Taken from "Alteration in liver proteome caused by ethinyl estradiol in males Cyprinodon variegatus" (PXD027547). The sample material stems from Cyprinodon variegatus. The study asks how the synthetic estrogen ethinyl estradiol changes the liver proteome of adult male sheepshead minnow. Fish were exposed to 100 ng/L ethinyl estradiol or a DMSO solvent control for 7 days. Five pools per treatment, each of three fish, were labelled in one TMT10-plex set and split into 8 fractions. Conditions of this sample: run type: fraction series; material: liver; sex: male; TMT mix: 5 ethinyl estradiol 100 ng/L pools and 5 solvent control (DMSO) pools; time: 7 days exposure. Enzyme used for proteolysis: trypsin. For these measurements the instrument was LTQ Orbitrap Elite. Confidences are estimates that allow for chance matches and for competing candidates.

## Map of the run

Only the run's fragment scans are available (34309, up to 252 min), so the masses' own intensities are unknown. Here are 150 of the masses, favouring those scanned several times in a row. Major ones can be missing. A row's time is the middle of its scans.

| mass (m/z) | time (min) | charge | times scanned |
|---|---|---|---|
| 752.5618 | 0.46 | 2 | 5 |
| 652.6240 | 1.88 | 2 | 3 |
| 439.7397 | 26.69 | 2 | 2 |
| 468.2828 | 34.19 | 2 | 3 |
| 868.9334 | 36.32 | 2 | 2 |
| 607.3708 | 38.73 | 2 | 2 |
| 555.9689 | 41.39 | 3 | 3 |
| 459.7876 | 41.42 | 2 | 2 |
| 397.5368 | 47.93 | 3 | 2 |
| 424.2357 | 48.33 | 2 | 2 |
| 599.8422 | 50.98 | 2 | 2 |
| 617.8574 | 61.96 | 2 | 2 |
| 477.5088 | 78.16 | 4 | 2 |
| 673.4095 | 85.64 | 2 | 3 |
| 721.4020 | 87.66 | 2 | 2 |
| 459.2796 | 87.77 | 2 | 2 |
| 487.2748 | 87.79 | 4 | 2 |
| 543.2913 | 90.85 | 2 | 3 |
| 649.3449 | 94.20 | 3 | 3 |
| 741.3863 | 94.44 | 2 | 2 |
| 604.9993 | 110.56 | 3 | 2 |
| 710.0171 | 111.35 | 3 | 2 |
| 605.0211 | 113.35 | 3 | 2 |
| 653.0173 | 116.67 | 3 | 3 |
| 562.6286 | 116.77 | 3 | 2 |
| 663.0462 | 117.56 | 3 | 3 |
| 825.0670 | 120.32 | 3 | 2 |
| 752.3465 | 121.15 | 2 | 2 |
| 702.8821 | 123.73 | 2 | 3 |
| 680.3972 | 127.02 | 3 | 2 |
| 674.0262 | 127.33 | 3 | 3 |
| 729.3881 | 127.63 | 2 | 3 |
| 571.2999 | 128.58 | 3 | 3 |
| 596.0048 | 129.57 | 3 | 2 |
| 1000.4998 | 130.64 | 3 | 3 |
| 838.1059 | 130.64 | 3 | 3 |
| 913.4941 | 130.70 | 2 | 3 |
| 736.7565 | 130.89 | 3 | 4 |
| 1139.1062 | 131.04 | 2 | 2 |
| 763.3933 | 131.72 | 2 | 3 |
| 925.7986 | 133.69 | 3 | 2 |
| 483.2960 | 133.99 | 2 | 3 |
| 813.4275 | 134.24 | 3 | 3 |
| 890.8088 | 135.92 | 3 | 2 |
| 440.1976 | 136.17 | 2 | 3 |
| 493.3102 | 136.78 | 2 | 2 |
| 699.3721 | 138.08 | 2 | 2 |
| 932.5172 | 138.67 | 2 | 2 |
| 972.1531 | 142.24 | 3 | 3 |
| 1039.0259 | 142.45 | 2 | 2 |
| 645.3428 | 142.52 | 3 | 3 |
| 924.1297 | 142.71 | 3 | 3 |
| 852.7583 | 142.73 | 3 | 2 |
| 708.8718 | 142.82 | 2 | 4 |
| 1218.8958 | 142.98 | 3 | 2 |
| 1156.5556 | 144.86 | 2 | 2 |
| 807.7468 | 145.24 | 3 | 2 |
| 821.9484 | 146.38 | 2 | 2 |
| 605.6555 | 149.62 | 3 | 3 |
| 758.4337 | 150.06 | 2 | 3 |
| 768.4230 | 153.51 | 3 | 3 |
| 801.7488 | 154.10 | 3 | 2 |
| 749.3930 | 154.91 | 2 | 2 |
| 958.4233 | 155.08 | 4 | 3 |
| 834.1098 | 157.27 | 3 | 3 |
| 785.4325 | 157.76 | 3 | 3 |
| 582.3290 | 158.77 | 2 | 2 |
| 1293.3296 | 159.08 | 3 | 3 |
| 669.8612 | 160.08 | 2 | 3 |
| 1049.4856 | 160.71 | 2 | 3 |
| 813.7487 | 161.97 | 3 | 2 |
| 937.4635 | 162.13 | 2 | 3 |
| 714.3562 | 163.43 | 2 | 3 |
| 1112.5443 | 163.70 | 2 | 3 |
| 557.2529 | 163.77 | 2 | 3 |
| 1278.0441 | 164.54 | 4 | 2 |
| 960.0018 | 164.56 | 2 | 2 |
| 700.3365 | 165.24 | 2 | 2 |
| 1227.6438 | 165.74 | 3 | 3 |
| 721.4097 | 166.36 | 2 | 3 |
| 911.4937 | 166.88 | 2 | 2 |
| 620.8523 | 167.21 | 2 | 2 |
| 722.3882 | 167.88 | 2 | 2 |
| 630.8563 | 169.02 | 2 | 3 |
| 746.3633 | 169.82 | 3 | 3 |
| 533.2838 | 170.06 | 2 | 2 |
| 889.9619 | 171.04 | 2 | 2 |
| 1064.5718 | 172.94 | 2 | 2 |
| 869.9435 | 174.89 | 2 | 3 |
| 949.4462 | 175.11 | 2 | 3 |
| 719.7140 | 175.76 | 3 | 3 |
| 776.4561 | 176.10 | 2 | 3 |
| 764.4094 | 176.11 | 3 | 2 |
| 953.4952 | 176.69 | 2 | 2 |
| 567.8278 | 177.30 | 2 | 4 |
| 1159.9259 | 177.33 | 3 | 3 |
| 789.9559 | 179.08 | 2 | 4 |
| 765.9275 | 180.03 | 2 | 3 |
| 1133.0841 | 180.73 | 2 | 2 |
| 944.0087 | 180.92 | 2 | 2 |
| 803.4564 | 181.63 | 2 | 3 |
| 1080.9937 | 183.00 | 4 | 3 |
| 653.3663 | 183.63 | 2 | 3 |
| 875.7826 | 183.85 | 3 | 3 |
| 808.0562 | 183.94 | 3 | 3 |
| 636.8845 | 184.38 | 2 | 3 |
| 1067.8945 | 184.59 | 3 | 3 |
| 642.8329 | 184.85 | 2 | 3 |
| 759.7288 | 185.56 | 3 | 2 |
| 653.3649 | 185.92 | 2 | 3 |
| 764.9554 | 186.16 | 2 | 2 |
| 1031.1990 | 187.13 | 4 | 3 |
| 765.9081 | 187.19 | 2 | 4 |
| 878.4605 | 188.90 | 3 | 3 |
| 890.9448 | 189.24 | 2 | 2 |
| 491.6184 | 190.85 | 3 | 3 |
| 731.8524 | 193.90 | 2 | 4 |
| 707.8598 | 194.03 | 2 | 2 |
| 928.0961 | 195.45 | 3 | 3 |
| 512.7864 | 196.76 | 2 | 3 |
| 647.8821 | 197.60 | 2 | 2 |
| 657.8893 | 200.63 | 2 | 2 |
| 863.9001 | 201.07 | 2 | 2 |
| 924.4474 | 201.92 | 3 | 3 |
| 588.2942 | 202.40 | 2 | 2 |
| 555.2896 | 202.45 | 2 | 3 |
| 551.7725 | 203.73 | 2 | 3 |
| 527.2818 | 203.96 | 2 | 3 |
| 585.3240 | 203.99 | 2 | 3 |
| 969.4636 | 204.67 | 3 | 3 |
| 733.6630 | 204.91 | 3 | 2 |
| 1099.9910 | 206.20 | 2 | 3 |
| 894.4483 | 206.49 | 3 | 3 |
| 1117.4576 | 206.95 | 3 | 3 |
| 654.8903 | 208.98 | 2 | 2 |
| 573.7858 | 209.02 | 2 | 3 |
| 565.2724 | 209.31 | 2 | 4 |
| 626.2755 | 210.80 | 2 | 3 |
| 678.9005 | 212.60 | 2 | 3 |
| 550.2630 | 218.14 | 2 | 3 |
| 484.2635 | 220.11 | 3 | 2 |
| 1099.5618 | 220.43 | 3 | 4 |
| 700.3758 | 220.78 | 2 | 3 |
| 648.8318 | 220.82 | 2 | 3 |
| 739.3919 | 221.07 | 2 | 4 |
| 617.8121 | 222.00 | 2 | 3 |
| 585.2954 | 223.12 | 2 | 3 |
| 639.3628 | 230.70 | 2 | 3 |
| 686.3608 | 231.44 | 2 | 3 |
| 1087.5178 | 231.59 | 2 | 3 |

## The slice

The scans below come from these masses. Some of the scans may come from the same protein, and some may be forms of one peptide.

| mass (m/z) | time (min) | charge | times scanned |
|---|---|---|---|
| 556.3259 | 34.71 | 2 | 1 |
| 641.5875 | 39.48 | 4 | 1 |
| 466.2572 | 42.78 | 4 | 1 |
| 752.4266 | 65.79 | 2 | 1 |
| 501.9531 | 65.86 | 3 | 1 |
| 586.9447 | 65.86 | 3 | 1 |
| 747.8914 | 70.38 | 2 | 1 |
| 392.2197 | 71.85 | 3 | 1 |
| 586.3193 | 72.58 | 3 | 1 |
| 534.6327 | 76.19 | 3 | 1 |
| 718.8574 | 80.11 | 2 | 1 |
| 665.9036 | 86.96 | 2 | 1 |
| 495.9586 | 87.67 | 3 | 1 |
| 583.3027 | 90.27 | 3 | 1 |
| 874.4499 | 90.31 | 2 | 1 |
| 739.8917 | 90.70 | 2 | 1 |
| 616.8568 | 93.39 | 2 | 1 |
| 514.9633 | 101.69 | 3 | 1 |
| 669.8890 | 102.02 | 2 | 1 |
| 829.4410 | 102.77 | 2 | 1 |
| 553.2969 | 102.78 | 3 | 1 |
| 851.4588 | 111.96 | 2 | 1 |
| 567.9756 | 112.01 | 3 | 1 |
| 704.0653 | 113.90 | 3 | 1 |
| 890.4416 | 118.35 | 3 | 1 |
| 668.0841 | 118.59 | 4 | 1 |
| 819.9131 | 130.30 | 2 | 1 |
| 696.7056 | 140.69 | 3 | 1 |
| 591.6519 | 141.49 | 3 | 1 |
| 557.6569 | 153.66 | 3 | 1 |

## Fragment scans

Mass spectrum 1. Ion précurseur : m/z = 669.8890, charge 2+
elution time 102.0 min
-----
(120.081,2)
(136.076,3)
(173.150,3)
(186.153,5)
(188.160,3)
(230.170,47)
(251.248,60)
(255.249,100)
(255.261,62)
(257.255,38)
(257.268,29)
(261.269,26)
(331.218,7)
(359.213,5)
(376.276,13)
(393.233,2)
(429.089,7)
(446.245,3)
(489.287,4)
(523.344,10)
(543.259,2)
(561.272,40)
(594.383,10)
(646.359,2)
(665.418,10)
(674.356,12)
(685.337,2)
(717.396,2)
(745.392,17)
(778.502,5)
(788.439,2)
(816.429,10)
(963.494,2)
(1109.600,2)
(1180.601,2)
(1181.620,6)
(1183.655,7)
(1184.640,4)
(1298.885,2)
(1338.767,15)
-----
Identified fragments: 376.276 [y1 +K[+229.1629]], 523.344 [y2 +F], 594.383 [y3 +A], 665.418 [y4 +A], 778.502 [y5 +I], 359.213 [b1 +[+229.1629]-E], 446.245 [b2 +S], 561.272 [b3 +D], 674.356 [b4 +I], 745.392 [b5 +A], 816.429 [b6 +A], 963.494 [b7 +F], 543.259 [b3-H2O], 331.218 [a1], 646.359 [a4], 717.396 [a5], 788.439 [a6], 1338.767 [precursor], 120.081 [imm(F)], 230.170 [whole tag]
Leading candidate: [+229.1629]-ESDIAAFK[+229.1629], probability 99%

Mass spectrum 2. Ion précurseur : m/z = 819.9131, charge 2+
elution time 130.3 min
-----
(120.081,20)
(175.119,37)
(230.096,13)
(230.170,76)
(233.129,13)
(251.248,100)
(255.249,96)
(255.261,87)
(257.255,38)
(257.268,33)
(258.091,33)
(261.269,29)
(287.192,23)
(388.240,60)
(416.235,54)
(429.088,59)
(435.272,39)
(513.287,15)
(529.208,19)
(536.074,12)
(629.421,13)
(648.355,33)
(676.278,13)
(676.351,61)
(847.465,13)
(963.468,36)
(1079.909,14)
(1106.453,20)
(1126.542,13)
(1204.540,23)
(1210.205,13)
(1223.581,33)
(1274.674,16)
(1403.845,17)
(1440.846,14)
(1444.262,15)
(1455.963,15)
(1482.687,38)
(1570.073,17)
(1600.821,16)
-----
Identified fragments: 175.119 [y1 +R], 435.272 [y3 +FI], 963.468 [y8], 1126.542 [y9 +Y], 1223.581 [y10 +P], 287.192 [b1 +[+229.1629]-G], 416.235 [b2 +E], 513.287 [b3 +P], 676.351 [b4 +Y], 1204.540 [b9], 388.240 [a2], 648.355 [a4], 529.208 [int. PC[+57.0215]VGD], 676.278 [int. PC[+57.0215]VGDF], 120.081 [imm(F)], 230.170 [whole tag]
Leading candidate: [+229.1629]-GEPYPC[+57.0215]VGDFIR, probability 99%

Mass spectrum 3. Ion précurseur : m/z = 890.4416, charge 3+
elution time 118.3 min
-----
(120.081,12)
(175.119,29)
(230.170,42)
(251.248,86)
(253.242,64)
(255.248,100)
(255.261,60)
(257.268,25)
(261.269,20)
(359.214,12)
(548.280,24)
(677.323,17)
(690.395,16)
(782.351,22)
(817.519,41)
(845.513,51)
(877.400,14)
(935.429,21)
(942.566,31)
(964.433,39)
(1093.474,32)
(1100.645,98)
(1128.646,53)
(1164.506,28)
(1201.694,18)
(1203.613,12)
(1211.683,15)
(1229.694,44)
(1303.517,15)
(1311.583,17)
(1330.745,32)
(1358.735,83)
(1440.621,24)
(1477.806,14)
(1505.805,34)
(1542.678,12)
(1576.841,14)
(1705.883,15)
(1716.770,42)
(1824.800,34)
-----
Identified fragments: 175.119 [y1 +R], 548.280 [y5], 677.323 [y6 +E], 877.400 [y8 +AE], 964.433 [y9 +S], 1093.474 [y10 +E], 1164.506 [y11 +A], 1311.583 [y12 +F], 1440.621 [y13 +E], 1824.800 [y16 +PWT], 359.214 [b1 +[+229.1629]-E], 845.513 [b3 +K[+229.1629]E], 942.566 [b4 +P], 1128.646 [b5 +W], 1229.694 [b6 +T], 1358.735 [b7 +E], 1505.805 [b8 +F], 1576.841 [b9 +A], 1705.883 [b10 +E], 1211.683 [b6-H2O], 817.519 [a3], 1100.645 [a5], 1201.694 [a6], 1330.745 [a7], 1477.806 [a8], 120.081 [imm(F)], 230.170 [whole tag]
Leading candidate: [+229.1629]-EK[+229.1629]EPWTEFAESAEEGNTTR, probability 99%

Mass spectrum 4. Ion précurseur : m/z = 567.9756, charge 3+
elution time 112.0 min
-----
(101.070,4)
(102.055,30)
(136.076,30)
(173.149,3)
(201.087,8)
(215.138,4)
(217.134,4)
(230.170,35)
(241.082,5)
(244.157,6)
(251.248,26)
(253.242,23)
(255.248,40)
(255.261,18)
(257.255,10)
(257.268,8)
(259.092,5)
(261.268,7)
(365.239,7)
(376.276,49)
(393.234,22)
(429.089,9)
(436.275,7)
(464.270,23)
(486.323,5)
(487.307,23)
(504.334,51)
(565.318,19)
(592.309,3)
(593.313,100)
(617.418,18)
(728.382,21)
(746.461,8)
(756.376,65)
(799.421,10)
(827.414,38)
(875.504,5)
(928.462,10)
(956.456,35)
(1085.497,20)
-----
Identified fragments: 376.276 [y1 +K[+229.1629]], 504.334 [y2 +Q], 617.418 [y3 +L], 746.461 [y4 +E], 875.504 [y5 +E], 393.234 [b1 +[+229.1629]-Y], 464.270 [b2 +A], 593.313 [b3 +E], 756.376 [b4 +Y], 827.414 [b5 +A], 956.456 [b6 +E], 1085.497 [b7 +E], 486.323 [y2-H2O], 487.307 [y2-NH3], 244.157 [y2-NH3++], 365.239 [a1], 436.275 [a2], 565.318 [a3], 728.382 [a4], 799.421 [a5], 928.462 [a6], 201.087 [int. AE], 241.082 [int. EE-H2O], 259.092 [int. EE], 101.070 [imm(Q)], 102.055 [imm(E)], 136.076 [imm(Y)], 230.170 [whole tag]
Leading candidate: [+229.1629]-YAEYAEELQK[+229.1629], probability 99%

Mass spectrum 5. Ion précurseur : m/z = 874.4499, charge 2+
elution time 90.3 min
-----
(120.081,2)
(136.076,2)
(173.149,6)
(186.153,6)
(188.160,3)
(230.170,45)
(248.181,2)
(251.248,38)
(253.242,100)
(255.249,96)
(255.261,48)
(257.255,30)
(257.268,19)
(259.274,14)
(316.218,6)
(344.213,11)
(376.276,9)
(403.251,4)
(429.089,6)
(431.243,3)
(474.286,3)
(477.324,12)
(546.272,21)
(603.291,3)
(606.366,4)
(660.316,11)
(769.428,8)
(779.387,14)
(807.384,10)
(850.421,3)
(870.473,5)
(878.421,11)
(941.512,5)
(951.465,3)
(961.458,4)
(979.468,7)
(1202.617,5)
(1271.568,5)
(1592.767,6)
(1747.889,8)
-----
Identified fragments: 376.276 [y1 +K[+229.1629]], 477.324 [y2 +T], 606.366 [y3 +E], 769.428 [y4 +Y], 870.473 [y5 +T], 941.512 [y6 +A], 1202.617 [y9 +GGF], 344.213 [b1 +[+229.1629]-N], 431.243 [b2 +S], 546.272 [b3 +D], 603.291 [b4 +G], 660.316 [b5 +G], 807.384 [b6 +F], 878.421 [b7 +A], 979.468 [b8 +T], 1271.568 [b10 +YE], 961.458 [b8-H2O], 316.218 [a1], 403.251 [a2], 779.387 [a6], 850.421 [a7], 1747.889 [precursor], 120.081 [imm(F)], 136.076 [imm(Y)], 230.170 [whole tag]
Leading candidate: [+229.1629]-NSDGGFATYETK[+229.1629], probability 99%

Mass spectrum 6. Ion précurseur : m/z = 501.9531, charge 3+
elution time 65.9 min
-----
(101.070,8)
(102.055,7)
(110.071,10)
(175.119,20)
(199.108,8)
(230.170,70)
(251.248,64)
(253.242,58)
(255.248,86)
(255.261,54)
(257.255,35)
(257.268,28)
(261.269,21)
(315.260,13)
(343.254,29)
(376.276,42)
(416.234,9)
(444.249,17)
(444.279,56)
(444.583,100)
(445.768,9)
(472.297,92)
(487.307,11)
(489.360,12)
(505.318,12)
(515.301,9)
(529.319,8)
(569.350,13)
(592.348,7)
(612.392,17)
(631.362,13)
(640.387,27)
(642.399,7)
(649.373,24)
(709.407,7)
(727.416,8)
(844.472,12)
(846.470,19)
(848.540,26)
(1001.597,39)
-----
Identified fragments: 376.276 [y1 +K[+229.1629]], 505.318 [y2 +E], 592.348 [y3 +S], 649.373 [y4 +G], 343.254 [b1 +[+229.1629]-I], 472.297 [b2 +E], 569.350 [b3 +P], 640.387 [b4 +A], 727.416 [b5 +S], 487.307 [y2-H2O], 631.362 [y4-H2O], 709.407 [b5-H2O], 315.260 [a1], 612.392 [a4], 101.070 [imm(Q)], 102.055 [imm(E)], 230.170 [whole tag]
Leading candidate: [+229.1629]-IEPASQGSEK[+229.1629], probability 99%

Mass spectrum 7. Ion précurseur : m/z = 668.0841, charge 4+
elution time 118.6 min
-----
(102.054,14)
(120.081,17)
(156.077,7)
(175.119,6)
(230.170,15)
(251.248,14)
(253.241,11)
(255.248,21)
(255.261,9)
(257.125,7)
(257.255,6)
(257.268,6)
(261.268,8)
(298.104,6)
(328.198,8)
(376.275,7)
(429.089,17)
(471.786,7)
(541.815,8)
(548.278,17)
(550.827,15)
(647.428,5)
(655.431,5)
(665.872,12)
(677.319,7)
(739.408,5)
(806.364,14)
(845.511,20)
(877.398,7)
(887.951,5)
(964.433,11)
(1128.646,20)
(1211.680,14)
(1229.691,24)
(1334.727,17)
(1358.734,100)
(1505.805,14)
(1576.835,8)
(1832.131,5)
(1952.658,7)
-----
Same neutral mass as scan 3, at another charge and at about the same time. The peaks in common include that scan's b7, b8, b9, y1, y5, y6, y8 and y9.
Identified fragments: 175.119 [y1 +R], 548.278 [y5], 677.319 [y6 +E], 806.364 [y7 +E], 877.398 [y8 +A], 964.433 [y9 +S], 845.511 [b3 +[+229.1629]-EK[+229.1629]E], 471.786 [b4++ +P], 1128.646 [b5 +W], 1229.691 [b6 +T], 1358.734 [b7 +E], 1505.805 [b8 +F], 1576.835 [b9 +A], 1211.680 [b6-H2O], 887.951 [b11-H2O++], 102.054 [imm(E)], 120.081 [imm(F)], 230.170 [whole tag]
Leading candidate: [+229.1629]-EK[+229.1629]EPWTEFAESAEEGNTTR, probability 99%

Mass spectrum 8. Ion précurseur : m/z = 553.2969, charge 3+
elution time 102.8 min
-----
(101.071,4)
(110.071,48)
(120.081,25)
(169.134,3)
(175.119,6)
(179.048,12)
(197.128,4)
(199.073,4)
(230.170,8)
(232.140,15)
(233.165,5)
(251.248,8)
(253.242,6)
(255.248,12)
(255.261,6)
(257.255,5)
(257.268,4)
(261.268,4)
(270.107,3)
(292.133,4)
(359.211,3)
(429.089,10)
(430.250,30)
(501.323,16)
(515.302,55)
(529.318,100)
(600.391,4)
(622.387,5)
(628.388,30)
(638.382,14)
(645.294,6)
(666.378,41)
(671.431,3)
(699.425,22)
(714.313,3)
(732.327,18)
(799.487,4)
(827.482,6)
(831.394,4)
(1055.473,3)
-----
Identified fragments: 175.119 [y1 +R], 232.140 [y2 +G], 645.294 [y7], 732.327 [y8 +S], 831.394 [y9 +V], 515.302 [b3 +[+229.1629]-GID], 628.388 [b4 +L], 699.425 [b5 +A], 827.482 [b6 +Q], 714.313 [y8-H2O], 600.391 [a4], 671.431 [a5], 799.487 [a6], 270.107 [int. GPD], 101.071 [imm(Q)], 230.170 [whole tag]
Leading candidate: [+229.1629]-GIDLAQVSGSGPDGR, probability 99%

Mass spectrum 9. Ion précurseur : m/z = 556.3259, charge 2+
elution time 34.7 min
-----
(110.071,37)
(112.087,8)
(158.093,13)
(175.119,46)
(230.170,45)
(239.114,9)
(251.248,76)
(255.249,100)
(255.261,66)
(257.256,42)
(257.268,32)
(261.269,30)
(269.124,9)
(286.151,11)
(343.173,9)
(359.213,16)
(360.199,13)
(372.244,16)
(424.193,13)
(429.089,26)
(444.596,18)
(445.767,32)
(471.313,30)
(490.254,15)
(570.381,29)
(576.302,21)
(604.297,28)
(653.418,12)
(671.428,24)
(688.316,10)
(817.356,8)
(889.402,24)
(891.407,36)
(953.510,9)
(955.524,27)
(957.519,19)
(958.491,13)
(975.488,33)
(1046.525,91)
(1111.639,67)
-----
Identified fragments: 175.119 [y1 +R], 372.244 [b2 +[+229.1629]-AA], 471.313 [b3 +V], 570.381 [b4 +V], 671.428 [b5 +T], 158.093 [y1-NH3], 286.151 [y2-H2O], 424.193 [y3-NH3], 653.418 [b5-H2O], 1111.639 [precursor], 110.071 [imm(H)], 112.087 [imm(R-NH3)], 230.170 [whole tag]
Leading candidate: [+229.1629]-AAVVTHER, probability 99%

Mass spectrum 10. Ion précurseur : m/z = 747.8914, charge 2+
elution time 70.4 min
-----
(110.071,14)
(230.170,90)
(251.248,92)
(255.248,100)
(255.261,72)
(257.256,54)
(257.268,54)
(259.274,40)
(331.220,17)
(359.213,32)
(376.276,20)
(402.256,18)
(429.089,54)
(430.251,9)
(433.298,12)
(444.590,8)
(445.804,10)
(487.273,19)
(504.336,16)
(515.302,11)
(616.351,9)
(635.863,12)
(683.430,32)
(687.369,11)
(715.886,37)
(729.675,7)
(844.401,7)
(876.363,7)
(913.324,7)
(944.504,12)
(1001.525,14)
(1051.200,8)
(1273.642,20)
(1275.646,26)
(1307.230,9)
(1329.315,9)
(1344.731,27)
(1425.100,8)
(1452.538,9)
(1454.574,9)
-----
Identified fragments: 376.276 [y1 +K[+229.1629]], 433.298 [y2 +G], 504.336 [y3 +A], 359.213 [b1 +[+229.1629]-E], 430.251 [b2 +A], 487.273 [b3 +G], 844.401 [b6 +PME], 944.504 [y7-CH4SO], 1001.525 [y8-CH4SO], 331.220 [a1], 402.256 [a2], 715.886 [precursor-CH4SO++], 230.170 [whole tag]
Leading candidate: [+229.1629]-EAGPMEM[+15.9949]AGK[+229.1629], probability 80%; or [+229.1629]-EAGPM[+15.9949]EMAGK[+229.1629], probability 10%
The doubt is over which residue is modified.

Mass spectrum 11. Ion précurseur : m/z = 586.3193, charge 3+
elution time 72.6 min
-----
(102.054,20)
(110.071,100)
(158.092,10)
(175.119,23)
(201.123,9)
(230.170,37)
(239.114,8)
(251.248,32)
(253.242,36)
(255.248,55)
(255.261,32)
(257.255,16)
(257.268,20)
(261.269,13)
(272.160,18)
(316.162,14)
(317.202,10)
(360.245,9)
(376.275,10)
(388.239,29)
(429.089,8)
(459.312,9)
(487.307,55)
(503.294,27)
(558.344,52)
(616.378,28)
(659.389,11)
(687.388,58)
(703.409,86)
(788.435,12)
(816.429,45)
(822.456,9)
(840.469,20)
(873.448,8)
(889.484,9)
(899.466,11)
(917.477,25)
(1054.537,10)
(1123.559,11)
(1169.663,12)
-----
Identified fragments: 175.119 [y1 +R], 503.294 [y5], 616.378 [y6 +L], 703.409 [y7 +S], 840.469 [y8 +H], 317.202 [b1 +[+229.1629]-S], 388.239 [b2 +A], 487.307 [b3 +V], 558.344 [b4 +A], 687.388 [b5 +E], 816.429 [b6 +E], 917.477 [b7 +T], 1054.537 [b8 +H], 158.092 [y1-NH3], 316.162 [y3-NH3], 822.456 [y8-H2O], 899.466 [b7-H2O], 1123.559 [b9-H2O], 360.245 [a2], 459.312 [a3], 659.389 [a5], 788.435 [a6], 889.484 [a7], 201.123 [int. SL], 239.114 [int. TH], 272.160 [int. SLA], 102.054 [imm(E)], 110.071 [imm(H)], 230.170 [whole tag]
Leading candidate: [+229.1629]-SAVAEETHSLAVSAR, probability 99%

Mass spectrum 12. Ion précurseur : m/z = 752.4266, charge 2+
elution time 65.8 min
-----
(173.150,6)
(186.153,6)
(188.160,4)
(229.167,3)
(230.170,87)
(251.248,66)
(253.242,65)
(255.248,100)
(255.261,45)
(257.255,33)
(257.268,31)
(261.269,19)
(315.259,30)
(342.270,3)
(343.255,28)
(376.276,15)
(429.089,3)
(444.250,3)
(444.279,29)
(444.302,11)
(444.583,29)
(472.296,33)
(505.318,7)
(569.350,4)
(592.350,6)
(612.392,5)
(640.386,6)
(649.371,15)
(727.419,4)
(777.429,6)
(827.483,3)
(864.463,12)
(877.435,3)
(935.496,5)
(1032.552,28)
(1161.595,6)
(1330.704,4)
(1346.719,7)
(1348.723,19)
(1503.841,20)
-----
The same neutral mass as scan 6, at another charge and at about the same time. The peaks in common include scan 6's b2, b3, b4, b5, y1, y2, y3 and y4.
Identified fragments: 376.276 [y1 +K[+229.1629]], 505.318 [y2 +E], 592.350 [y3 +S], 649.371 [y4 +G], 777.429 [y5 +Q], 864.463 [y6 +S], 935.496 [y7 +A], 1032.552 [y8 +P], 1161.595 [y9 +E], 343.255 [b1 +[+229.1629]-I], 472.296 [b2 +E], 569.350 [b3 +P], 640.386 [b4 +A], 727.419 [b5 +S], 315.259 [a1], 444.302 [a2], 612.392 [a4], 1503.841 [precursor], 230.170 [whole tag]
Leading candidate: [+229.1629]-IEPASQGSEK[+229.1629], probability 99%

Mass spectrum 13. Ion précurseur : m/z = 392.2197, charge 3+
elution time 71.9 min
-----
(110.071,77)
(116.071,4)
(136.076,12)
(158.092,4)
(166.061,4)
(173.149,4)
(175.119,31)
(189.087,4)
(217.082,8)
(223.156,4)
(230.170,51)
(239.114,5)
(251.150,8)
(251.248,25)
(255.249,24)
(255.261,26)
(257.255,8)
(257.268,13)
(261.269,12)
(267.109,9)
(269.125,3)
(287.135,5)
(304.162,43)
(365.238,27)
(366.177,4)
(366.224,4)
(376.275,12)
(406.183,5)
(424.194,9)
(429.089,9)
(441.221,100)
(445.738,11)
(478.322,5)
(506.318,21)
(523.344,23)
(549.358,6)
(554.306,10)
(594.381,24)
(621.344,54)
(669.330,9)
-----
Identified fragments: 175.119 [y1 +R], 304.162 [y2 +E], 441.221 [y3 +H], 554.306 [y4 +L], 669.330 [y5 +D], 506.318 [b2 +[+229.1629]-YL], 621.344 [b3 +D], 158.092 [y1-NH3], 287.135 [y2-NH3], 424.194 [y3-NH3], 365.238 [a1], 478.322 [a2], 223.156 [int. LH-CO], 239.114 [int. HE-CO], 251.150 [int. LH], 267.109 [int. HE], 366.177 [int. DLH], 110.071 [imm(H)], 136.076 [imm(Y)], 230.170 [whole tag]
Leading candidate: [+229.1629]-YLDLHER, probability 99%

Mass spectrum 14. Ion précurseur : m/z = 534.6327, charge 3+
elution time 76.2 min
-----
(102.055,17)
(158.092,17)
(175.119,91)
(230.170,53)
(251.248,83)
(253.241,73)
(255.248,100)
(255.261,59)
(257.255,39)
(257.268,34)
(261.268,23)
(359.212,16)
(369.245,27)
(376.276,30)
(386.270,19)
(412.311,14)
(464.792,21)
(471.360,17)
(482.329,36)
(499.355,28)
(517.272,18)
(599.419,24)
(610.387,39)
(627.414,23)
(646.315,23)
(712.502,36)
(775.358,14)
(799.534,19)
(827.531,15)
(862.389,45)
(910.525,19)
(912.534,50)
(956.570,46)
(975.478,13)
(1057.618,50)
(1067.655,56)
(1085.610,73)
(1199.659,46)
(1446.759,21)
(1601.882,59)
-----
Identified fragments: 175.119 [y1 +R], 517.272 [y4 +NLD], 646.315 [y5 +E], 775.358 [y6 +E], 862.389 [y7 +S], 975.478 [y8 +L], 386.270 [b1 +[+229.1629]-R], 499.355 [b2 +L], 627.414 [b3 +Q], 827.531 [b5 +LS], 956.570 [b6 +E], 1085.610 [b7 +E], 1199.659 [b8 +N], 158.092 [y1-NH3], 482.329 [b2-NH3], 610.387 [b3-NH3], 471.360 [a2], 599.419 [a3], 799.534 [a5], 1057.618 [a7], 1601.882 [precursor], 102.055 [imm(E)], 230.170 [whole tag]
Leading candidate: [+229.1629]-RLQLSEENLDR, probability 99%

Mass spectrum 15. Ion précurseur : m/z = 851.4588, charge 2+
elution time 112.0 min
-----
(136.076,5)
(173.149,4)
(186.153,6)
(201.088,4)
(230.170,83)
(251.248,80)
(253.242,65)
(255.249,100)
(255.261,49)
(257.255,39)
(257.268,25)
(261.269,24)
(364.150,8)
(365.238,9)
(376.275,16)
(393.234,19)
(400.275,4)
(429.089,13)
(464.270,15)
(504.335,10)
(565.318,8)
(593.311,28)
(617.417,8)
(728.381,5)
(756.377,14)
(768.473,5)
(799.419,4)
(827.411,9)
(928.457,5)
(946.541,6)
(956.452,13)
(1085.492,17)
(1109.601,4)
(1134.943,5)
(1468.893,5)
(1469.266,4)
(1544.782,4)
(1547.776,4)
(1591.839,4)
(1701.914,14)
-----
Same neutral mass as scan 4, at another charge and at about the same time. The peaks in common include that scan's b3, b4, b5, b6, b7, y1, y2 and y3.
Identified fragments: 376.275 [y1 +K[+229.1629]], 504.335 [y2 +Q], 617.417 [y3 +L], 946.541 [y6 +AEE], 1109.601 [y7 +Y], 393.234 [b1 +[+229.1629]-Y], 464.270 [b2 +A], 593.311 [b3 +E], 756.377 [b4 +Y], 827.411 [b5 +A], 956.452 [b6 +E], 1085.492 [b7 +E], 365.238 [a1], 565.318 [a3], 728.381 [a4], 799.419 [a5], 928.457 [a6], 1701.914 [precursor], 364.150 [int. AEY], 136.076 [imm(Y)], 230.170 [whole tag]
Leading candidate: [+229.1629]-YAEYAEELQK[+229.1629], probability 99%

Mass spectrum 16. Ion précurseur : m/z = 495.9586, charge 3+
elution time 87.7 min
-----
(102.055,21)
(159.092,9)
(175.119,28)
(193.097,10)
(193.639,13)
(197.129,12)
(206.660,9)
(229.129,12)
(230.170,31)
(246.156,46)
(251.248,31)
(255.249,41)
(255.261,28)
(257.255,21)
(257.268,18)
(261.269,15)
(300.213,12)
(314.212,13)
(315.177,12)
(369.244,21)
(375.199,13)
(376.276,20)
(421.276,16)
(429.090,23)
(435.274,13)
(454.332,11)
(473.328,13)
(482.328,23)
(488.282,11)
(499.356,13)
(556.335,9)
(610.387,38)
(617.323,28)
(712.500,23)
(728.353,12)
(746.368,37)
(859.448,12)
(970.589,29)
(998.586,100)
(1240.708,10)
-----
Identified fragments: 175.119 [y1 +R], 246.156 [y2 +A], 375.199 [y3 +E], 488.282 [y4 +L], 617.323 [y5 +E], 746.368 [y6 +E], 859.448 [y7 +I], 193.639 [b1++ +[+229.1629]-R], 499.356 [b2 +L], 314.212 [b3++ +Q], 435.274 [b5++ +IE], 998.586 [b6 +E], 556.335 [b7++ +L], 1240.708 [b8 +E], 229.129 [y2-NH3], 728.353 [y6-H2O], 482.328 [b2-NH3], 610.387 [b3-NH3], 970.589 [a6], 102.055 [imm(E)], 230.170 [whole tag]
Leading candidate: [+229.1629]-RLQIEELEAR, probability 99%

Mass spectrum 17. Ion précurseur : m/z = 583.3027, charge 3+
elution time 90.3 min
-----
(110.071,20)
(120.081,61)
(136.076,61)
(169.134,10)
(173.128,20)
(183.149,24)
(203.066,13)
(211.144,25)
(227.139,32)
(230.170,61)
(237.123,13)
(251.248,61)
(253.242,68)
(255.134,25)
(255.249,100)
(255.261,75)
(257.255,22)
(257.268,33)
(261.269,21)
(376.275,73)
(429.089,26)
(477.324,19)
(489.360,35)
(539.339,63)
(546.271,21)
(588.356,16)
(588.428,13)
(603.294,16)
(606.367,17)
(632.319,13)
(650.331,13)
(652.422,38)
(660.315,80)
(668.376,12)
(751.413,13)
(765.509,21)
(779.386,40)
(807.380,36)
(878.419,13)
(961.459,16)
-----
Same neutral mass as scan 5, in a different charge state and at about the same time. Shared peaks include scan 5's b3, b4, b5, b6, b7, y1, y2 and y3.
Identified fragments: 376.275 [y1 +K[+229.1629]], 477.324 [y2 +T], 606.367 [y3 +E], 546.271 [b3 +[+229.1629]-NSD], 603.294 [b4 +G], 660.315 [b5 +G], 807.380 [b6 +F], 878.419 [b7 +A], 588.356 [y3-H2O], 751.413 [y4-H2O], 961.459 [b8-H2O], 632.319 [a5], 779.386 [a6], 120.081 [imm(F)], 136.076 [imm(Y)], 230.170 [whole tag]
Leading candidate: [+229.1629]-NSDGGFATYETK[+229.1629], probability 99%

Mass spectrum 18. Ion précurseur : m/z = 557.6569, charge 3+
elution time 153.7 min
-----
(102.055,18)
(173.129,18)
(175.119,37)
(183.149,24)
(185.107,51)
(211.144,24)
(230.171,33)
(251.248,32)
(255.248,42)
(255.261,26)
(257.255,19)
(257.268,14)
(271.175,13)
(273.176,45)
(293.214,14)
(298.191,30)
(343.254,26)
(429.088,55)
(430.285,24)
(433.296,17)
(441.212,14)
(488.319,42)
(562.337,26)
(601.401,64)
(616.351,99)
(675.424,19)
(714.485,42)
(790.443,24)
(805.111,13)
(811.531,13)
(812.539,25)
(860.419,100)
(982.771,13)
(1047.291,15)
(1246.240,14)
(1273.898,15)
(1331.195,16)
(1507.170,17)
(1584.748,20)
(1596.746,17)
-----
Identified fragments: 175.119 [y1 +R], 488.319 [y4 +LSL], 601.401 [y5 +I], 714.485 [y6 +L], 811.531 [y7 +P], 343.254 [b1 +[+229.1629]-L], 430.285 [b2 +S], 616.351 [b4 +AD], 860.419 [b6 +ED], 271.175 [y2-NH3], 102.055 [imm(E)], 230.171 [whole tag]
Leading candidate: [+229.1629]-LSADEDPLILSLR, probability 99%

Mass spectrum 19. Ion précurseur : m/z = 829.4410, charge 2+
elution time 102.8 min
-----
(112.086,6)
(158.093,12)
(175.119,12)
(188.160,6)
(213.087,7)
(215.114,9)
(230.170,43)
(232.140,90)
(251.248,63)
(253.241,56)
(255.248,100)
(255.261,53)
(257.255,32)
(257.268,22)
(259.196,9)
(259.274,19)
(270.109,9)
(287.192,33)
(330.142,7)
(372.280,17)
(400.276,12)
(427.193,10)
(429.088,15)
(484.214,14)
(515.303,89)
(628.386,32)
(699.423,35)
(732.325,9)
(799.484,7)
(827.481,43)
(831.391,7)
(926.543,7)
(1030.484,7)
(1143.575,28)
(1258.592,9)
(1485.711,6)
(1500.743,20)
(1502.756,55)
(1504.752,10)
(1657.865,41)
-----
Same neutral mass as scan 8, in a different charge state and at about the same time. Recurring here: that scan's b3, b4, b5, b6, y1, y2, y8 and y9.
Identified fragments: 175.119 [y1 +R], 232.140 [y2 +G], 732.325 [y8], 831.391 [y9 +V], 1030.484 [y11 +AQ], 1143.575 [y12 +L], 1258.592 [y13 +D], 287.192 [b1 +[+229.1629]-G], 400.276 [b2 +I], 515.303 [b3 +D], 628.386 [b4 +L], 699.423 [b5 +A], 827.481 [b6 +Q], 926.543 [b7 +V], 158.093 [y1-NH3], 215.114 [y2-NH3], 330.142 [y3-NH3], 427.193 [y4-NH3], 484.214 [y5-NH3], 259.196 [a1], 372.280 [a2], 799.484 [a6], 1657.865 [precursor], 213.087 [int. PD], 270.109 [int. GPD], 112.086 [imm(R-NH3)], 230.170 [whole tag]
Leading candidate: [+229.1629]-GIDLAQVSGSGPDGR, probability 99%

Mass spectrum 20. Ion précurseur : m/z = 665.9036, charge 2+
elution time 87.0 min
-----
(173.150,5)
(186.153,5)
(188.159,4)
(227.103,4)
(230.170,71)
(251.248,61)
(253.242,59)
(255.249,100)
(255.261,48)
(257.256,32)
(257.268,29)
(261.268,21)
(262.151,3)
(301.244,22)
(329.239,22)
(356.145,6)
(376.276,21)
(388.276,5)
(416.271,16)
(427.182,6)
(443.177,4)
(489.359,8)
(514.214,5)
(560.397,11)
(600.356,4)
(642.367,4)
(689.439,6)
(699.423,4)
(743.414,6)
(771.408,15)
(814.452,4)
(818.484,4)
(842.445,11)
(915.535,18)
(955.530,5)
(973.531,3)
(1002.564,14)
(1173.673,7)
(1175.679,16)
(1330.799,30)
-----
Identified fragments: 376.276 [y1 +K[+229.1629]], 489.359 [y2 +I], 560.397 [y3 +A], 689.439 [y4 +E], 818.484 [y5 +E], 915.535 [y6 +P], 1002.564 [y7 +S], 329.239 [b1 +[+229.1629]-V], 416.271 [b2 +S], 642.367 [b4 +PE], 771.408 [b5 +E], 842.445 [b6 +A], 955.530 [b7 +I], 301.244 [a1], 388.276 [a2], 743.414 [a5], 814.452 [a6], 1330.799 [precursor], 356.145 [int. PEE], 427.182 [int. PEEA], 443.177 [int. SPEE], 230.170 [whole tag]
Leading candidate: [+229.1629]-VSPEEAIK[+229.1629], probability 99%

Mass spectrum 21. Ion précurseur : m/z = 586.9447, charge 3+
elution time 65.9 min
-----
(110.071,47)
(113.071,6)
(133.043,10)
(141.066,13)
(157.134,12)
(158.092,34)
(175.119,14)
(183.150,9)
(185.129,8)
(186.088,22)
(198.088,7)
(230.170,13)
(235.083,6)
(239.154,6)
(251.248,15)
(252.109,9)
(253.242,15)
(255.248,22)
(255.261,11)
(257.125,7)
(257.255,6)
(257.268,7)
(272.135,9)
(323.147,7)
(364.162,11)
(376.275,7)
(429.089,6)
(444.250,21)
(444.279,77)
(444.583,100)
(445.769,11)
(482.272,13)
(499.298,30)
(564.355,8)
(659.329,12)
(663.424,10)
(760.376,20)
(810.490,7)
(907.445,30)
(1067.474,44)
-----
Identified fragments: 175.119 [y1 +R], 499.298 [y4 +PIN], 659.329 [y5 +C[+57.0215]], 760.376 [y6 +T], 907.445 [y7 +F], 1067.474 [y8 +C[+57.0215]], 186.088 [b2 +NA], 257.125 [b3 +A], 272.135 [y2-NH3], 482.272 [y4-NH3], 158.092 [a2], 323.147 [int. ANH], 110.071 [imm(H)], 133.043 [imm(C(cam))]
Leading candidate: NAAIANHC[+57.0215]FTC[+57.0215]PINR, probability 99%

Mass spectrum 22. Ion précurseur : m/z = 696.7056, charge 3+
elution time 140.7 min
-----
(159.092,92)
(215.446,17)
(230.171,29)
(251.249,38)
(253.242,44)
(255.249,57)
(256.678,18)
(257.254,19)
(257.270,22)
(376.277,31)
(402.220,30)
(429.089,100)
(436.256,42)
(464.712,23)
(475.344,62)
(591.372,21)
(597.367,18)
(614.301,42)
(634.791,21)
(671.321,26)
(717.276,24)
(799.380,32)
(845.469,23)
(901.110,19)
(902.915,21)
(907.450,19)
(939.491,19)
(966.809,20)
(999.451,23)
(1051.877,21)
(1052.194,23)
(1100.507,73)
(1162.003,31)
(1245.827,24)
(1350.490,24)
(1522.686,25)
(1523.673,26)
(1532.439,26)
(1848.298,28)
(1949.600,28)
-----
Identified fragments: 376.277 [y1 +K[+229.1629]], 475.344 [y2 +V], 402.220 [b2 +[+229.1629]-DG], 614.301 [b4 +PN[+0.9840]], 671.321 [b5 +G], 799.380 [b6 +Q], 999.451 [b8 +EA], 1100.507 [b9 +T], 159.092 [imm(W)], 230.171 [whole tag]
Leading candidate: [+229.1629]-DGPN[+0.9840]GQEATWIVDVK[+229.1629], probability 98%

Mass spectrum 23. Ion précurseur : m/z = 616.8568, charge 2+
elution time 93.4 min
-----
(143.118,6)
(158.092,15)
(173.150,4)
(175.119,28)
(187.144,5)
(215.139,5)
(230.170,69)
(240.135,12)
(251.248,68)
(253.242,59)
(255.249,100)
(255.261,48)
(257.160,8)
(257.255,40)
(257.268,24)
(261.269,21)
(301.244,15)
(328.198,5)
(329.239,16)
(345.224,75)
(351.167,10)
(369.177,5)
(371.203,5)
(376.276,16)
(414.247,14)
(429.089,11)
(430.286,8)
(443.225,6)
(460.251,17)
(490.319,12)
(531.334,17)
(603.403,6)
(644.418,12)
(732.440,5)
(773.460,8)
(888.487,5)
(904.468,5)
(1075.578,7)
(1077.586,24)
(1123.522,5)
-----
Identified fragments: 175.119 [y1 +R], 345.224 [y3 +GL], 460.251 [y4 +N[+0.9840]], 904.468 [y8], 329.239 [b1 +[+229.1629]-V], 430.286 [b2 +T], 531.334 [b3 +T], 644.418 [b4 +L], 773.460 [b5 +E], 888.487 [b6 +N[+0.9840]], 158.092 [y1-NH3], 328.198 [y3-NH3], 443.225 [y4-NH3], 301.244 [a1], 230.170 [whole tag]
Leading candidate: [+229.1629]-VTTLEN[+0.9840]GLR, probability 99%

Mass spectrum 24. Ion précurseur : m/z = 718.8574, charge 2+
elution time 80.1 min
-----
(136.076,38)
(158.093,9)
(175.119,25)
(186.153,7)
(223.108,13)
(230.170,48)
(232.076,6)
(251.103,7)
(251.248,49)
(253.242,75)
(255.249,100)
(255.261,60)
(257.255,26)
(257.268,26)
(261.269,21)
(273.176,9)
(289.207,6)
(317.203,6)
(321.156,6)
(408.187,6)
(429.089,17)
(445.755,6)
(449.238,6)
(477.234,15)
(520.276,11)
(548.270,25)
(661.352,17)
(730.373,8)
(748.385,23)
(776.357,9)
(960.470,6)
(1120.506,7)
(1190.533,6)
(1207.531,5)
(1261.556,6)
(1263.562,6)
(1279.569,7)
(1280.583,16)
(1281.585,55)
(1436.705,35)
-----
Identified fragments: 175.119 [y1 +R], 776.357 [y6], 960.470 [y8 +AI], 1120.506 [y9 +C[+57.0215]], 317.203 [b1 +[+229.1629]-S], 477.234 [b2 +C[+57.0215]], 548.270 [b3 +A], 661.352 [b4 +I], 748.385 [b5 +S], 158.093 [y1-NH3], 321.156 [y2-NH3], 408.187 [y3-NH3], 730.373 [b5-H2O], 289.207 [a1], 449.238 [a2], 520.276 [a3], 1436.705 [precursor], 136.076 [imm(Y)], 230.170 [whole tag]
Leading candidate: [+229.1629]-SC[+57.0215]AISYTSYR, probability 99%

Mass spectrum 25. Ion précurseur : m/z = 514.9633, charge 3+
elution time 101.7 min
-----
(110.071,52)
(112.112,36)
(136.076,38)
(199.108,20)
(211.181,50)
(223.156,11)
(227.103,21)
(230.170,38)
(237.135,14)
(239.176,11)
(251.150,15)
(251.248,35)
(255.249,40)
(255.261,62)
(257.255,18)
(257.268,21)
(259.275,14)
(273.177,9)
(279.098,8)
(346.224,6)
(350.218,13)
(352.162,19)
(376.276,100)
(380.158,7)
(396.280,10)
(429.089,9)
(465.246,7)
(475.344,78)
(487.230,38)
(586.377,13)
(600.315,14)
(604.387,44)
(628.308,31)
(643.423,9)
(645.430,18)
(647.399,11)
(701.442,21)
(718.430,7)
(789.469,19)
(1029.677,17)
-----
Identified fragments: 376.276 [y1 +K[+229.1629]], 475.344 [y2 +V], 604.387 [y3 +E], 701.442 [y4 +P], 279.098 [b2 +YD], 628.308 [b5 +VHL], 586.377 [y3-H2O], 600.315 [a5], 350.218 [int. VHL], 352.162 [int. DVH], 465.246 [int. DVHL], 110.071 [imm(H)], 136.076 [imm(Y)], 230.170 [whole tag]
Leading candidate: YDVHLITPEVK[+229.1629], probability 99%

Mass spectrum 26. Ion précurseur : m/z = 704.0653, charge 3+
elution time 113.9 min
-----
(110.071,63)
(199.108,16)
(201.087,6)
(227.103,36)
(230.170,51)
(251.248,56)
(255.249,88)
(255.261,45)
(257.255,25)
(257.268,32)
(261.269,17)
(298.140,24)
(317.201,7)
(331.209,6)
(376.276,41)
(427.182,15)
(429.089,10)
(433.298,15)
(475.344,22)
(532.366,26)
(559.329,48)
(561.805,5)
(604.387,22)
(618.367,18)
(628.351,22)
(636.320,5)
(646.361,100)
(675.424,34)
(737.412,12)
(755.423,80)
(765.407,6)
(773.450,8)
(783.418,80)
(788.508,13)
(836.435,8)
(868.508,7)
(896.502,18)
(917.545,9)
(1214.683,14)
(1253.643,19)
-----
Identified fragments: 376.276 [y1 +K[+229.1629]], 475.344 [y2 +V], 604.387 [y3 +E], 675.424 [y4 +A], 788.508 [y5 +L], 917.545 [y6 +E], 1214.683 [y9 +PEA], 317.201 [b1 +[+229.1629]-S], 559.329 [b3 +LE], 646.361 [b4 +S], 783.418 [b5 +H], 896.502 [b6 +L], 561.805 [b8++ +PE], 628.351 [b4-H2O], 765.407 [b5-H2O], 618.367 [a4], 755.423 [a5], 868.508 [a6], 199.108 [int. PE-CO], 201.087 [int. EA], 227.103 [int. PE], 298.140 [int. PEA], 427.182 [int. PEAE], 110.071 [imm(H)], 230.170 [whole tag]
Leading candidate: [+229.1629]-SLESHLPEAELAEVK[+229.1629], probability 99%

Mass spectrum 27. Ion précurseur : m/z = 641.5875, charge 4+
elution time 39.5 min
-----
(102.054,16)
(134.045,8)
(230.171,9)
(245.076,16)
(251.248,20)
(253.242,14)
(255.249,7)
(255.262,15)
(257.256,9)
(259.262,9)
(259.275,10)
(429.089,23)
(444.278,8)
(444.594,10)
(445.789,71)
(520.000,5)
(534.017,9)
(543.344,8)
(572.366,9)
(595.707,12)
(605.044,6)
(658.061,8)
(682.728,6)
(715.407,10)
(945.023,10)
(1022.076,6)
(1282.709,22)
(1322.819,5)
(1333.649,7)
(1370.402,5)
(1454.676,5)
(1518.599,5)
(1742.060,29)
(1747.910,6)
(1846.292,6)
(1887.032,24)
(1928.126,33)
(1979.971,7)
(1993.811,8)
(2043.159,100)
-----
Identified fragments: no ion series assigned
Leading candidate: unknown

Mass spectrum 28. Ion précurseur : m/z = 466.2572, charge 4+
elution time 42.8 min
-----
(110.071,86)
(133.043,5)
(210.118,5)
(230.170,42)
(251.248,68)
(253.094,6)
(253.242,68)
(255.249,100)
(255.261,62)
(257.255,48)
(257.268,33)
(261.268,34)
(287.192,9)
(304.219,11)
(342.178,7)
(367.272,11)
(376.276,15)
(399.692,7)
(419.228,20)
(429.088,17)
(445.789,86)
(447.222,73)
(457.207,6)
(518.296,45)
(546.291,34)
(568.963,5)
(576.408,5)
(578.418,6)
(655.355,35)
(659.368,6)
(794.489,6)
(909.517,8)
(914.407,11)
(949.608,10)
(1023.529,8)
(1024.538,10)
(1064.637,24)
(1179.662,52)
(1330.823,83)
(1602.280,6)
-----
Identified fragments: 376.276 [y1 +K[+229.1629]], 367.272 [y2++ +K[+229.1629]], 949.608 [y4 +TD], 1064.637 [y5 +D], 1179.662 [y6 +N[+0.9840]], 287.192 [b1 +[+229.1629]-G], 447.222 [b2 +C[+57.0215]], 546.291 [b3 +V], 342.178 [b4++ +H], 399.692 [b5++ +N[+0.9840]], 457.207 [b6++ +D], 419.228 [a2], 518.296 [a3], 110.071 [imm(H)], 133.043 [imm(C(cam))], 230.170 [whole tag]
Leading candidate: [+229.1629]-GC[+57.0215]VHN[+0.9840]DTDK[+229.1629]K[+229.1629], probability 99%

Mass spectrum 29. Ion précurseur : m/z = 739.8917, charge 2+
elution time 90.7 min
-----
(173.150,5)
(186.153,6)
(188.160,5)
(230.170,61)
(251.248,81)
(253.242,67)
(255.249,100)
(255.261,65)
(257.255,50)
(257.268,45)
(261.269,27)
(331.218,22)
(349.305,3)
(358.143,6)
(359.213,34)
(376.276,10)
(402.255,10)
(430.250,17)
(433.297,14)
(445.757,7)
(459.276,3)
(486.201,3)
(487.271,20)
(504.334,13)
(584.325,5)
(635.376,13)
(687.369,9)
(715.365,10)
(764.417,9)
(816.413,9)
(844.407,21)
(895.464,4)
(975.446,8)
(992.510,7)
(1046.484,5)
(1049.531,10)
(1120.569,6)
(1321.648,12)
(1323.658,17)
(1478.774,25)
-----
Identified fragments: 376.276 [y1 +K[+229.1629]], 433.297 [y2 +G], 504.334 [y3 +A], 635.376 [y4 +M], 764.417 [y5 +E], 895.464 [y6 +M], 992.510 [y7 +P], 1049.531 [y8 +G], 1120.569 [y9 +A], 359.213 [b1 +[+229.1629]-E], 430.250 [b2 +A], 487.271 [b3 +G], 584.325 [b4 +P], 715.365 [b5 +M], 844.407 [b6 +E], 975.446 [b7 +M], 1046.484 [b8 +A], 331.218 [a1], 402.255 [a2], 459.276 [a3], 687.369 [a5], 816.413 [a6], 1478.774 [precursor], 358.143 [int. PME], 230.170 [whole tag]
Leading candidate: [+229.1629]-EAGPMEMAGK[+229.1629], probability 99%

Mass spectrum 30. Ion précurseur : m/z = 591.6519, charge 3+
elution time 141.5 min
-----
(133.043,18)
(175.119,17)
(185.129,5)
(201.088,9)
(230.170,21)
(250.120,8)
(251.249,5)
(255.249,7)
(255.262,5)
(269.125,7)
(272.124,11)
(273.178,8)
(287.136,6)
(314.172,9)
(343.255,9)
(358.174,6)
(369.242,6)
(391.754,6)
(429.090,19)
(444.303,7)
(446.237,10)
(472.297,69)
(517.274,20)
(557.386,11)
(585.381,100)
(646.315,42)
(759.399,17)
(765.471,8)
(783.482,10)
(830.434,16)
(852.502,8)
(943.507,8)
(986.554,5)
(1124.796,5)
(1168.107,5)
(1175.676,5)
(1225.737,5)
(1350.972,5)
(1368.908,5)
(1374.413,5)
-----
Identified fragments: 175.119 [y1 +R], 446.237 [y4 +AAE], 517.274 [y5 +A], 646.315 [y6 +E], 759.399 [y7 +I], 830.434 [y8 +A], 343.255 [b1 +[+229.1629]-L], 472.297 [b2 +E], 585.381 [b3 +L], 783.482 [b5 +PT], 943.507 [b6 +C[+57.0215]], 287.136 [y2-NH3], 358.174 [y3-NH3], 765.471 [b5-H2O], 444.303 [a2], 557.386 [a3], 185.129 [int. AI], 201.088 [int. EA], 272.124 [int. EAA], 314.172 [int. AIE], 133.043 [imm(C(cam))], 230.170 [whole tag]
Leading candidate: [+229.1629]-LELPTC[+57.0215]AIEAAAER, probability 99%

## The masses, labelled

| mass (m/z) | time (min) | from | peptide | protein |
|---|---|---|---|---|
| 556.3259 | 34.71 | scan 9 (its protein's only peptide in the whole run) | [+229.1629]-AAVVTHER | Long-chain-fatty-acid--CoA ligase (A0A3Q2E8G2) (rests on one peptide) |
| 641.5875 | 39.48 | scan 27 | no label | - |
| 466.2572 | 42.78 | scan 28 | [+229.1629]-GC[+57.0215]VHN[+0.9840]DTDK[+229.1629]K[+229.1629] | Sterol carrier protein 2b (A0A3Q2GC28) |
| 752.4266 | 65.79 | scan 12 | [+229.1629]-IEPASQGSEK[+229.1629] | Microsomal triglyceride transfer protein (A0A3Q2CVG4) |
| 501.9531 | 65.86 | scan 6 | [+229.1629]-IEPASQGSEK[+229.1629] | Microsomal triglyceride transfer protein (A0A3Q2CVG4) |
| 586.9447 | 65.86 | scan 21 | NAAIANHC[+57.0215]FTC[+57.0215]PINR | Beta-ureidopropionase (A0A3Q2FY25) |
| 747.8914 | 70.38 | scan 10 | [+229.1629]-EAGPMEM[+15.9949]AGK[+229.1629] (site uncertain) | Microsomal triglyceride transfer protein (A0A3Q2CVG4) |
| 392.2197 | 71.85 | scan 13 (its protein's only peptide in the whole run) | [+229.1629]-YLDLHER | Mitochondrial import inner membrane translocase subunit (A0A3Q2FF00) (rests on one peptide) |
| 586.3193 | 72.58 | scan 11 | [+229.1629]-SAVAEETHSLAVSAR | Microsomal triglyceride transfer protein (A0A3Q2CVG4) |
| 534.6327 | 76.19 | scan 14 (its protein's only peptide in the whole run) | [+229.1629]-RLQLSEENLDR | Uncharacterized protein (A0A3Q2CAL8) (rests on one peptide) |
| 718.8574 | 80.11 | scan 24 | [+229.1629]-SC[+57.0215]AISYTSYR | Terpene cyclase/mutase family member (A0A3Q2GRI9) |
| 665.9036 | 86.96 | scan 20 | [+229.1629]-VSPEEAIK[+229.1629] | Eukaryotic translation initiation factor 2 subunit 1 (A0A3Q2DRD9) |
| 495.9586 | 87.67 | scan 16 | [+229.1629]-RLQIEELEAR | NADH dehydrogenase [ubiquinone] 1 alpha subcomplex subunit 13 (A0A3Q2DTT1) |
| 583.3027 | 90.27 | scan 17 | [+229.1629]-NSDGGFATYETK[+229.1629] | Terpene cyclase/mutase family member (A0A3Q2GRI9) |
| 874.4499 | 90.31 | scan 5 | [+229.1629]-NSDGGFATYETK[+229.1629] | Terpene cyclase/mutase family member (A0A3Q2GRI9) |
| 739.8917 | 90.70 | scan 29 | [+229.1629]-EAGPMEMAGK[+229.1629] | Microsomal triglyceride transfer protein (A0A3Q2CVG4) |
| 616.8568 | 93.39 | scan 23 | [+229.1629]-VTTLEN[+0.9840]GLR | Mitochondrial-processing peptidase subunit beta (A0A3Q2C815) |
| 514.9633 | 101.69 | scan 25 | YDVHLITPEVK[+229.1629] | Microsomal triglyceride transfer protein (A0A3Q2CVG4) |
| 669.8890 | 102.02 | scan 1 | [+229.1629]-ESDIAAFK[+229.1629] | Acetyltransferase component of pyruvate dehydrogenase complex (A0A3Q2CYJ8) |
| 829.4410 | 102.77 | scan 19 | [+229.1629]-GIDLAQVSGSGPDGR | Acetyltransferase component of pyruvate dehydrogenase complex (A0A3Q2CYJ8) |
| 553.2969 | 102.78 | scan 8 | [+229.1629]-GIDLAQVSGSGPDGR | Acetyltransferase component of pyruvate dehydrogenase complex (A0A3Q2CYJ8) |
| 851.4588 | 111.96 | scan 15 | [+229.1629]-YAEYAEELQK[+229.1629] | Beta-ureidopropionase (A0A3Q2FY25) |
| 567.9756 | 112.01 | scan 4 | [+229.1629]-YAEYAEELQK[+229.1629] | Beta-ureidopropionase (A0A3Q2FY25) |
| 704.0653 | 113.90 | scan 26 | [+229.1629]-SLESHLPEAELAEVK[+229.1629] | Beta-ureidopropionase (A0A3Q2FY25) |
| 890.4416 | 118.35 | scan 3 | [+229.1629]-EK[+229.1629]EPWTEFAESAEEGNTTR | Beta-ureidopropionase (A0A3Q2FY25) |
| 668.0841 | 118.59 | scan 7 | [+229.1629]-EK[+229.1629]EPWTEFAESAEEGNTTR | Beta-ureidopropionase (A0A3Q2FY25) |
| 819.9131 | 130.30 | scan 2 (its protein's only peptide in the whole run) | [+229.1629]-GEPYPC[+57.0215]VGDFIR | Polyamine oxidase (A0A3Q2DQ17) (rests on one peptide) |
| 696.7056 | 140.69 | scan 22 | [+229.1629]-DGPN[+0.9840]GQEATWIVDVK[+229.1629] | Sterol carrier protein 2b (A0A3Q2GC28) |
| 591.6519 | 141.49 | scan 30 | [+229.1629]-LELPTC[+57.0215]AIEAAAER | Beta-ureidopropionase (A0A3Q2FY25) |
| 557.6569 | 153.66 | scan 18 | [+229.1629]-LSADEDPLILSLR | Terpene cyclase/mutase family member (A0A3Q2GRI9) |

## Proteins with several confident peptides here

- Scans 1, 8 and 19: 2 peptides of Acetyltransferase component of pyruvate dehydrogenase complex (A0A3Q2CYJ8). These scans cover residues 284-291 and 349-363 of its 633 residues.
- Scans 3, 4, 7, 15, 21, 26 and 30: 5 peptides of Beta-ureidopropionase (A0A3Q2FY25). These scans cover residues 12-26, 37-50, 131-149, 273-287 and 361-370 of its 383 residues.
- Scans 5, 17, 18 and 24: 3 peptides of Terpene cyclase/mutase family member (A0A3Q2GRI9). These scans cover residues 249-261, 496-507 and 698-707 of its 733 residues.
- Scans 6, 10, 11, 12, 25 and 29: 4 peptides of Microsomal triglyceride transfer protein (A0A3Q2CVG4). These scans cover residues 92-101, 232-246, 265-274 and 514-524 of its 889 residues.
- Scans 22 and 28: 2 peptides of Sterol carrier protein 2b (A0A3Q2GC28). These scans cover residues 50-64 and 68-77 of its 132 residues.